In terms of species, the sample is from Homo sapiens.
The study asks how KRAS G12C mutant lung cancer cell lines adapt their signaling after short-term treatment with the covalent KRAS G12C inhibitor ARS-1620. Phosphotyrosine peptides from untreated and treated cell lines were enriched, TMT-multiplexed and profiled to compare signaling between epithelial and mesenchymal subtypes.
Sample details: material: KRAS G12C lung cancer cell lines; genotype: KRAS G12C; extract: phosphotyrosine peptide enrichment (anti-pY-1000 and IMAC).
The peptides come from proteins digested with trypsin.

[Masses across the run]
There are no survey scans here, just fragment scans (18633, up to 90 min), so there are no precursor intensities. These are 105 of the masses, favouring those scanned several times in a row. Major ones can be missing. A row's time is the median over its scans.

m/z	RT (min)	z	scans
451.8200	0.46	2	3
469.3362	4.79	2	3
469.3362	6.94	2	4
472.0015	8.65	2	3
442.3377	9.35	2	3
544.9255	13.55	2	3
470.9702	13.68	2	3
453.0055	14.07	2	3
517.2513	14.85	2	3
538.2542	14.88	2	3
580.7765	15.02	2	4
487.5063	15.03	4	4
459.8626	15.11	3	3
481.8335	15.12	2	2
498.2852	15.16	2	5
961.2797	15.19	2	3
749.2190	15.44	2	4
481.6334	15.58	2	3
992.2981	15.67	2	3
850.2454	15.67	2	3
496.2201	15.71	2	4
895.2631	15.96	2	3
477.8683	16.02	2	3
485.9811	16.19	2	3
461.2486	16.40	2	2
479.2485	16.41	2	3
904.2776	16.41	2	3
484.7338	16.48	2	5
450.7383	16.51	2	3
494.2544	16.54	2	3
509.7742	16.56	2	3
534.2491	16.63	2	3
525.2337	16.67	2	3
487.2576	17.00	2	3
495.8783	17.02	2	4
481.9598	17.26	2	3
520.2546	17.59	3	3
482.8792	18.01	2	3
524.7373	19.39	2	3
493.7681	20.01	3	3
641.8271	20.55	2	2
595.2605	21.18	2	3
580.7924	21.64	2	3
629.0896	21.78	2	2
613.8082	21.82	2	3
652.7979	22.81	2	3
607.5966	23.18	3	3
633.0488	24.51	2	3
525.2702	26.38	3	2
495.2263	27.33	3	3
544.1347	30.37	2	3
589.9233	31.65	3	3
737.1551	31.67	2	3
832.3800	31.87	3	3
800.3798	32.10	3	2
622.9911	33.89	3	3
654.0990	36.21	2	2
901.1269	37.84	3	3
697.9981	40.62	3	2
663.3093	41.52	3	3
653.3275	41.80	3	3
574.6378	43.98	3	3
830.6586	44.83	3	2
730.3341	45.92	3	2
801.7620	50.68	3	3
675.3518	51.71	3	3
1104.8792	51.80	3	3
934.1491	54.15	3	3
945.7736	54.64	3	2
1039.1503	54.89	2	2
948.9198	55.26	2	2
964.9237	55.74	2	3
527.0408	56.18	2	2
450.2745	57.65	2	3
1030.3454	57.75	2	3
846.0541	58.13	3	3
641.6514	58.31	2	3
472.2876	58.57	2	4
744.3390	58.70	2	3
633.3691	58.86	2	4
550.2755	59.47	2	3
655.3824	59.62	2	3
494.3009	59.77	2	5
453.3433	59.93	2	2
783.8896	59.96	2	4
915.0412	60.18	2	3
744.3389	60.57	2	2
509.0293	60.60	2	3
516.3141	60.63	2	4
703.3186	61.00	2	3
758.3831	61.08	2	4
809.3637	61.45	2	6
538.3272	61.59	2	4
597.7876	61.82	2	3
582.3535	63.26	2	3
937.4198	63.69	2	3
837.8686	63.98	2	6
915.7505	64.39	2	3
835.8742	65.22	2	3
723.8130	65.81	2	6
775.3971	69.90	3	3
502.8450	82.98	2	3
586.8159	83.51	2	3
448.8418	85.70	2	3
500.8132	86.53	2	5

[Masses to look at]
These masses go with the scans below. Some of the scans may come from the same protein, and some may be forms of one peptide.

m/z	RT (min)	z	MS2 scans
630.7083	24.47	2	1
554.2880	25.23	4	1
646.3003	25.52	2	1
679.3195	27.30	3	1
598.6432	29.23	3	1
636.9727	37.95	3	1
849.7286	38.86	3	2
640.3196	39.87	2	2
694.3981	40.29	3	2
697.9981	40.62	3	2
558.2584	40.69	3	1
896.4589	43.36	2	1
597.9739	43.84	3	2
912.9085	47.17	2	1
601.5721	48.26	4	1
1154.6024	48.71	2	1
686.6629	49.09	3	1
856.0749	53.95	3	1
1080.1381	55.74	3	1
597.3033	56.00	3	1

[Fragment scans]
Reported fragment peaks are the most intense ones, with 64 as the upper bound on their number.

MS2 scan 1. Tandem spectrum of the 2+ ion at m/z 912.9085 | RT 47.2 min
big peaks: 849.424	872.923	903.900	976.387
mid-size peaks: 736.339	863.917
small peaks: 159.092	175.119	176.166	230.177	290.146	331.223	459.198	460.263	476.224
Sequences that fit:
1. [TMT6plex]-TEGTY[Phospho]DLPYWDR (0.95)
Identified fragments: 159.092 (imm W), 175.119 (y1), 290.146 (y2), 459.198 (y3-NH3), 460.263 (b2), 476.224 (y3), 736.339 (y5), 849.424 (y6), 863.917 (precursor-H3PO4^2), 903.900 (precursor-H2O^2), 976.387 (b6)

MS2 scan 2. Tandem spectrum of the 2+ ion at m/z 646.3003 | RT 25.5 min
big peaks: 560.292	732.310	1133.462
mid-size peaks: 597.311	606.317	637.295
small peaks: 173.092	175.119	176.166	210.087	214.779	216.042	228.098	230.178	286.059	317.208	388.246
Sequences that fit:
1. [TMT6plex]-SAGDSNIY[Phospho]R (0.30)
Identified fragments: 175.119 (y1), 216.042 (imm Y(ph)), 317.208 (b1), 388.246 (b2), 560.292 (b4), 597.311 (precursor-H3PO4^2), 637.295 (precursor-H2O^2), 732.310 (y5)

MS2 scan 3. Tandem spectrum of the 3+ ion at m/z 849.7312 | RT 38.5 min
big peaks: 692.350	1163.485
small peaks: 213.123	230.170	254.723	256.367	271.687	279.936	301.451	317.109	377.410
Sequences that fit:
1. [TMT6plex]-EEYEMK[TMT6plex]DPTNGY[Phospho]YNVR selected as M+1 (0.15)
2. [TMT6plex]-EEYEMK[TMT6plex]DPTNGYY[Phospho]NVR selected as M+1 (0.15)
Positional isomers that this scan does not fully resolve.
Identified fragments for the first candidate: 230.170 (cleaved tag), 692.350 (b7^2), 1163.485 (y9)

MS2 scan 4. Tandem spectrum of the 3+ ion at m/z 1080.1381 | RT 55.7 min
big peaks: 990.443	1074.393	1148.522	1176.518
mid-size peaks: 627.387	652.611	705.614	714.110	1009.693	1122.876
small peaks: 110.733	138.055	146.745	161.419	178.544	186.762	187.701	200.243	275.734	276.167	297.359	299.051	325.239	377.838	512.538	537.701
Sequences that fit:
1. [TMT6plex]-EMNVDGDWPPLEEPSPAAPPDY[Phospho]MDTR (0.60)
Identified fragments: 276.167 (y2), 537.701 (y8^2), 990.443 (b7), 1074.393 (y8), 1148.522 (a8), 1176.518 (b8)

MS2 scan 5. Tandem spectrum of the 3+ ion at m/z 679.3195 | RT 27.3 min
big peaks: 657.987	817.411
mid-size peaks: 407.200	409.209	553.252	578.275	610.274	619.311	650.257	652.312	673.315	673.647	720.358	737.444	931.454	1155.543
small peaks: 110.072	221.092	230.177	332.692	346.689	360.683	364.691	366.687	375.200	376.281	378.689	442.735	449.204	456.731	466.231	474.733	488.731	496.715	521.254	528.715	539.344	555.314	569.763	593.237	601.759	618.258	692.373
Sequences that fit:
1. [TMT6plex]-M[Oxidation]QNHGYENPTY[Phospho]K[TMT6plex] (0.98)
Identified fragments: 110.072 (imm H), 221.092 (internal-GY), 360.683 (y3^2), 376.281 (y1), 378.689 (b4^2), 407.200 (b5^2), 409.209 (y4^2), 466.231 (y5^2), 488.731 (b6^2), 553.252 (b7^2), 555.314 (b3-CH4SO), 601.759 (b8-NH3^2), 610.274 (b8^2), 619.311 (b3), 657.987 (precursor-CH4SO^3), 673.315 (precursor-H2O^3), 673.647 (precursor-NH3^3), 692.373 (b4-CH4SO), 720.358 (y3), 817.411 (y4), 931.454 (y5), 1155.543 (b8-CH4SO)

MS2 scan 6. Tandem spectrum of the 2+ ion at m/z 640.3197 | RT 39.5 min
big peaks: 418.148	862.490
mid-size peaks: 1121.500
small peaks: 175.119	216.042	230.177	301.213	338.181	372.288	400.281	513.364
Sequences that fit:
1. [TMT6plex]-AVLYADY[Phospho]R (0.98)
Identified fragments: 175.119 (y1), 216.042 (imm Y(ph)), 301.213 (b1), 372.288 (a2), 400.281 (b2), 418.148 (y2), 513.364 (b3), 862.490 (b6)

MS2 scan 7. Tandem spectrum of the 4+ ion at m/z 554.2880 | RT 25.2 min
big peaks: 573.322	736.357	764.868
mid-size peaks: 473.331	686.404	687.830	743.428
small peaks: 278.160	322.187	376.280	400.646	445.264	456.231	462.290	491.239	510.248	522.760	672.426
Sequences that fit:
1. [TMT6plex]-AGSQLGPGY[Phospho]QHHAQPK[TMT6plex] (0.99)
Identified fragments: 376.280 (y1), 445.264 (b3), 473.331 (y2), 491.239 (y10^3), 510.248 (y11^3), 573.322 (b4), 672.426 (y4), 686.404 (b5), 687.830 (y9^2), 736.357 (y10^2), 743.428 (b6), 764.868 (y11^2)

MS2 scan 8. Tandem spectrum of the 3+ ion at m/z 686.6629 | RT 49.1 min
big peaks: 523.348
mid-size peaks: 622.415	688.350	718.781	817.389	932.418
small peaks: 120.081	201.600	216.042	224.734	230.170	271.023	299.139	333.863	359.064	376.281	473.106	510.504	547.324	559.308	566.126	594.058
Sequences that fit:
1. [TMT6plex]-GNGTEEDY[Phospho]NFVFK[TMT6plex] (0.99)
Identified fragments: 120.081 (imm F), 216.042 (imm Y(ph)), 230.170 (cleaved tag), 359.064 (internal-DY[Phospho]), 376.281 (y1), 473.106 (internal-DY[Phospho]N), 523.348 (y2), 559.308 (b4), 622.415 (y3), 688.350 (b5), 817.389 (b6), 932.418 (b7)

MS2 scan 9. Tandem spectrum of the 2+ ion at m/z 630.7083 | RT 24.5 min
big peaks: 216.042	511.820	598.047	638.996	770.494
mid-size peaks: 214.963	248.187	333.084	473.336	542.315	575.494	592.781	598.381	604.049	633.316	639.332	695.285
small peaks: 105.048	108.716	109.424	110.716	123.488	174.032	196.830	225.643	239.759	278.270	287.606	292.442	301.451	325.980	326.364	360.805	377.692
Sequences that fit: unknown

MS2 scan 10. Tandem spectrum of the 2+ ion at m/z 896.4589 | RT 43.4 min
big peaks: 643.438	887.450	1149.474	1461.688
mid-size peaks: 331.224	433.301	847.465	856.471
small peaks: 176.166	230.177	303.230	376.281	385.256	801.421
Sequences that fit:
1. [TMT6plex]-TPYEAY[Phospho]DPIGK[TMT6plex] (0.50)
2. [TMT6plex]-TPY[Phospho]EAYDPIGK[TMT6plex] (0.40)
Positional isomers that this scan does not fully resolve.
Identified fragments for the first candidate: 303.230 (a1), 331.224 (b1), 376.281 (y1), 433.301 (y2), 643.438 (y4), 847.465 (precursor-H3PO4^2), 887.450 (precursor-H2O^2), 1149.474 (b7), 1461.688 (y10)

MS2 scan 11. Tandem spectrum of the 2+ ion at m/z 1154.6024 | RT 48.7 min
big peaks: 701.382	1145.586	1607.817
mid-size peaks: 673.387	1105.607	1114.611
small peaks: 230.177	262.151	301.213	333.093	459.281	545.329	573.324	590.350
Sequences that fit:
1. [TMT6plex]-ATGNQPPPLVGTY[Phospho]NTLLSR (0.65)
2. [TMT6plex]-ATGNQPPPLVGTYNT[Phospho]LLSR (0.10)
3. [TMT6plex]-ATGNQPPPLVGT[Phospho]YNTLLSR (0.10)
Positional isomers that this scan does not fully resolve.
Identified fragments for the first candidate: 262.151 (y2), 301.213 (b1), 459.281 (b3), 545.329 (a4), 573.324 (b4), 673.387 (a5), 701.382 (b5), 1105.607 (b9), 1145.586 (precursor-H2O^2), 1607.817 (y14)

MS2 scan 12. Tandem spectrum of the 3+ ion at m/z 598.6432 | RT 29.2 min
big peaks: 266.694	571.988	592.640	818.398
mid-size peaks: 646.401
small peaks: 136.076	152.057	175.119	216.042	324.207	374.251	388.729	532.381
Sequences that fit:
1. [TMT6plex]-TTTIY[Phospho]EEDK[TMT6plex]R (0.95)
Identified fragments: 136.076 (imm Y), 175.119 (y1), 216.042 (imm Y(ph)), 266.694 (y2^2), 324.207 (y3^2), 388.729 (y4^2), 532.381 (y2), 592.640 (precursor-H2O^3), 646.401 (b4)

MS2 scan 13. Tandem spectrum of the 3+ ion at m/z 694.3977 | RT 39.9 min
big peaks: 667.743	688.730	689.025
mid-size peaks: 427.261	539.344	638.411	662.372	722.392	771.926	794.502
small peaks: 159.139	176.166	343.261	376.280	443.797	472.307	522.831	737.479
Sequences that fit:
1. [TMT6plex]-K[TMT6plex]IGEGTY[Phospho]GVVYK[TMT6plex] (0.98)
Identified fragments: 376.280 (y1), 443.797 (b4^2), 472.307 (b5^2), 522.831 (b6^2), 539.344 (y2), 638.411 (y3), 688.730 (precursor-NH3^3), 722.392 (b9^2), 737.479 (y4), 771.926 (b10^2), 794.502 (y5)

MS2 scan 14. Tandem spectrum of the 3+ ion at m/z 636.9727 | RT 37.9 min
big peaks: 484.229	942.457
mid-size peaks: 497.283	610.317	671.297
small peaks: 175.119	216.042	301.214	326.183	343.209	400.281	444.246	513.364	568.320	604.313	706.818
Relative to scan 6, this peptide measures about 629.27 Da heavier. Shared peaks include that scan's b2, b3 and y1.
Sequences that fit:
1. [TMT6plex]-AVLY[Phospho]ADY[Phospho]RAPGPAR (0.99)
Identified fragments: 175.119 (y1), 216.042 (imm Y(ph)), 326.183 (y3-NH3), 343.209 (y3), 400.281 (b2), 484.229 (y8^2), 497.283 (y5), 513.364 (b3), 568.320 (y6), 604.313 (precursor-H3PO4^3), 671.297 (b8^2), 706.818 (b9^2), 942.457 (b6)

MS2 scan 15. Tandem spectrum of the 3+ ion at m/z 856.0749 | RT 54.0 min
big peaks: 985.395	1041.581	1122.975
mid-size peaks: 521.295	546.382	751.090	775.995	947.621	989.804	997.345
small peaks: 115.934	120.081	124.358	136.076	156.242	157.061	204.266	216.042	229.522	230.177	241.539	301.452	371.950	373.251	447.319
Sequences that fit:
1. [TMT6plex]-AC[Carbamidomethyl]S[Phospho]VEELY[Phospho]AIPPDADVAK[TMT6plex] (0.60)
Identified fragments: 136.076 (imm Y), 216.042 (imm Y(ph)), 447.319 (y2), 521.295 (y8^2), 546.382 (y3), 985.395 (b6), 1041.581 (y8)

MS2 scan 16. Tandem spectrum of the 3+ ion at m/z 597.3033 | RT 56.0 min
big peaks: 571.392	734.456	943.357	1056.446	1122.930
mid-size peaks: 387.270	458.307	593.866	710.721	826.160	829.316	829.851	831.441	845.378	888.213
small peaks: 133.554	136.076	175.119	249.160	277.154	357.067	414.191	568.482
Sequences that fit:
1. [TMT6plex]-TS[Phospho]SEDNLYLAVLR (0.40)
2. [TMT6plex]-TSS[Phospho]EDNLYLAVLR (0.30)
3. [TMT6plex]-T[Phospho]SSEDNLYLAVLR (0.25)
Positional isomers that this scan does not fully resolve.
Identified fragments for the first candidate: 136.076 (imm Y), 175.119 (y1), 249.160 (internal-LY-CO), 277.154 (internal-LY), 387.270 (y3), 458.307 (y4), 571.392 (y5), 734.456 (y6), 829.316 (b5), 845.378 (b6-H3PO4), 943.357 (b6), 1056.446 (b7)

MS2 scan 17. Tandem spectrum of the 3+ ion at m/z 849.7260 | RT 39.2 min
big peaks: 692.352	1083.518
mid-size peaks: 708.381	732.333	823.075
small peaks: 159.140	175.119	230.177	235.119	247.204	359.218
Sequences that fit:
1. [TMT6plex]-EEY[Phospho]EMK[TMT6plex]DPTNGYYNVR selected as M+1 (0.55)
Identified fragments: 175.119 (y1), 359.218 (b1), 732.333 (b7^2), 1083.518 (y9)

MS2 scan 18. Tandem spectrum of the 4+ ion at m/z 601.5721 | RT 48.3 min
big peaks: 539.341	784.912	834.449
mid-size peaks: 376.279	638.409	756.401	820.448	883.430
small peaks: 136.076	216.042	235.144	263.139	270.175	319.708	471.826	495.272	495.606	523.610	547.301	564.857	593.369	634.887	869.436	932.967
Relative to scan 13, this peptide measures about 322.09 Da heavier. Recurring here: scan 13's y1, y2 and y3. Shifted by that mass, divided by the ion's charge: that scan's b9^2 to 883.430 (b11^2 here), b10^2 to 932.967 (b12^2 here).
Sequences that fit:
1. [TMT6plex]-IEK[TMT6plex]IGEGT[Phospho]Y[Phospho]GVVYK[TMT6plex] (0.99)
Identified fragments: 136.076 (imm Y), 216.042 (imm Y(ph)), 235.144 (internal-VY-CO), 263.139 (internal-VY), 270.175 (y2^2), 319.708 (y3^2), 376.279 (y1), 471.826 (b4^2), 539.341 (y2), 564.857 (b6^2), 593.369 (b7^2), 634.887 (b8-H3PO4^2), 638.409 (y3), 756.401 (b9-H3PO4^2), 784.912 (b10-H3PO4^2), 834.449 (b11-H3PO4^2), 883.430 (b11^2), 932.967 (b12^2)

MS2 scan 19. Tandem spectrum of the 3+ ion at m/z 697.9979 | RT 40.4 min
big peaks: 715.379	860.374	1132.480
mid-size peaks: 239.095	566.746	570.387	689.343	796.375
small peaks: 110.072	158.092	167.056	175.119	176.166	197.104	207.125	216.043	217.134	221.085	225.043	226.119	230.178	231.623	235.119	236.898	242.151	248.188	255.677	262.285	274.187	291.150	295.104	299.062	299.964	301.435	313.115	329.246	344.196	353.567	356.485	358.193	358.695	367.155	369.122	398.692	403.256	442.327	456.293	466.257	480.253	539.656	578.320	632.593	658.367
Sequences that fit:
1. [TMT6plex]-FNSHPFPGAAGY[Phospho]PTYR selected as M+1 (0.25)
2. [TMT6plex]-FNSHPFPGAAGYPTY[Phospho]R selected as M+1 (0.05)
Positional isomers that this scan does not fully resolve.
Identified fragments for the first candidate: 110.072 (imm H), 158.092 (y1-NH3), 175.119 (y1), 207.125 (internal-HP-CO), 216.043 (imm Y(ph)), 226.119 (internal-PGA), 235.119 (internal-HP), 358.193 (b4^2), 358.695 (b4^2 13C), 480.253 (b6^2), 566.746 (y10^2), 578.320 (b3), 715.379 (b4), 1132.480 (y10)

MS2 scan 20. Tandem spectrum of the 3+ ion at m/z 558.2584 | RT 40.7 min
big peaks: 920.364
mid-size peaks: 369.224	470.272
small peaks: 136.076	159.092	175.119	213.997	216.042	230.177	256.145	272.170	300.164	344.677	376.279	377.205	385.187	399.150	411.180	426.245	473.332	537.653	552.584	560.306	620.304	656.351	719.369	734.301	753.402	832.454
Sequences that fit:
1. [TMT6plex]-SSSY[Phospho]ADPWTPPR (0.98)
Identified fragments: 136.076 (imm Y), 159.092 (imm W), 175.119 (y1), 216.042 (imm Y(ph)), 272.170 (y2), 369.224 (y3), 377.205 (y6^2), 385.187 (internal-PWT), 470.272 (y4), 552.584 (precursor-NH3^3), 656.351 (y5), 734.301 (b4), 753.402 (y6), 920.364 (b6)

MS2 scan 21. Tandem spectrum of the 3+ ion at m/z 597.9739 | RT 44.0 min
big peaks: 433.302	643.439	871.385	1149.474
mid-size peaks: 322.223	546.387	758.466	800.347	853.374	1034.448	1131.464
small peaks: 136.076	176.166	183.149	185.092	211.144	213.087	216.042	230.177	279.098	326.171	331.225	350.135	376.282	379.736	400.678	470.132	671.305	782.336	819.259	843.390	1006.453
Sequences that fit:
1. [TMT6plex]-TPY[Phospho]EAYDPIGK[TMT6plex] (0.99)
Identified fragments: 136.076 (imm Y), 183.149 (internal-PI-CO), 185.092 (internal-DP-CO), 211.144 (internal-PI), 213.087 (internal-DP), 216.042 (imm Y(ph)), 279.098 (internal-YD), 322.223 (y4^2), 326.171 (internal-DPI), 350.135 (internal-AYD), 376.282 (y1), 379.736 (y5^2), 433.302 (y2), 470.132 (internal-PY[Phospho]E), 546.387 (y3), 643.439 (y4), 671.305 (b3), 758.466 (y5), 782.336 (b4-H2O), 800.347 (b4), 843.390 (a5), 853.374 (b5-H2O), 871.385 (b5), 1006.453 (a6), 1034.448 (b6), 1131.464 (b7-H2O), 1149.474 (b7)

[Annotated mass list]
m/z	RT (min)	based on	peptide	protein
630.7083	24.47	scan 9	not assigned	-
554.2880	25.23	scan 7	[TMT6plex]-AGSQLGPGY[Phospho]QHHAQPK[TMT6plex]	KIF23
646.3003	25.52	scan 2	[TMT6plex]-SAGDSNIY[Phospho]R (only a guess)	ABLIM3, if the peptide is right
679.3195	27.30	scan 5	[TMT6plex]-M[Oxidation]QNHGYENPTY[Phospho]K[TMT6plex]	APLP2
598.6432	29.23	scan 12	[TMT6plex]-TTTIY[Phospho]EEDK[TMT6plex]R	KIF23
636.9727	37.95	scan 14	[TMT6plex]-AVLY[Phospho]ADY[Phospho]RAPGPAR	KIRREL1
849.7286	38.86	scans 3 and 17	[TMT6plex]-EEY[Phospho]EMK[TMT6plex]DPTNGYYNVR selected as M+1 (uncertain)	KIRREL1, if the peptide is right
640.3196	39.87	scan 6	[TMT6plex]-AVLYADY[Phospho]R	KIRREL1
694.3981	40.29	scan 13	[TMT6plex]-K[TMT6plex]IGEGTY[Phospho]GVVYK[TMT6plex]	CDK1 (or a close relative)
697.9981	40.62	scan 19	[TMT6plex]-FNSHPFPGAAGY[Phospho]PTYR selected as M+1 (only a guess)	KIRREL1, if the peptide is right
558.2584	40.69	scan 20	[TMT6plex]-SSSY[Phospho]ADPWTPPR	ABLIM3 (or a close relative)
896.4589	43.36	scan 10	[TMT6plex]-TPYEAY[Phospho]DPIGK[TMT6plex] (site uncertain)	KIRREL1
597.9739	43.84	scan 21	[TMT6plex]-TPY[Phospho]EAYDPIGK[TMT6plex]	KIRREL1
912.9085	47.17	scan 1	[TMT6plex]-TEGTY[Phospho]DLPYWDR	DCBLD2
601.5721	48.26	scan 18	[TMT6plex]-IEK[TMT6plex]IGEGT[Phospho]Y[Phospho]GVVYK[TMT6plex]	CDK1
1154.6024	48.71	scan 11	[TMT6plex]-ATGNQPPPLVGTY[Phospho]NTLLSR (site uncertain)	DCBLD2
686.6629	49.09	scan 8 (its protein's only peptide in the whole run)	[TMT6plex]-GNGTEEDY[Phospho]NFVFK[TMT6plex]	RAB25 (rests on one peptide)
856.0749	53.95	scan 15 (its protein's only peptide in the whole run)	[TMT6plex]-AC[Carbamidomethyl]S[Phospho]VEELY[Phospho]AIPPDADVAK[TMT6plex] (uncertain)	PEAK1, if the peptide is right (rests on one peptide)
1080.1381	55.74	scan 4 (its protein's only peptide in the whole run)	[TMT6plex]-EMNVDGDWPPLEEPSPAAPPDY[Phospho]MDTR (uncertain)	IGSF9, if the peptide is right (rests on one peptide)
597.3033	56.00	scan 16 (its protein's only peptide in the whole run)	[TMT6plex]-TS[Phospho]SEDNLYLAVLR (site uncertain)	PLEC (rests on one peptide)

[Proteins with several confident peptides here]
- Scans 1 and 11: 2 peptides of Discoidin, CUB and LCCL domain-containing protein 2 (DCBLD2, Q96PD2). These scans cover residues 561-572 and 703-721 of its 775 residues.
- Scans 6, 10, 14 and 21: 3 peptides of Kin of IRRE-like protein 1 (KIRREL1, Q96J84). These scans cover residues 619-632 and 719-729 of its 757 residues. Scans 3, 17 and 19 may belong here too.
- Scans 7 and 12: 2 peptides of Kinesin-like protein KIF23 (KIF23, Q02241). These scans cover residues 578-587 and 941-956 of its 960 residues.
- Scans 13 and 18: 2 peptides of Cyclin-dependent kinase 1 (CDK1, P06493). These scans cover residues 7-20 of its 297 residues. 1 of the peptides could also come from a close relative.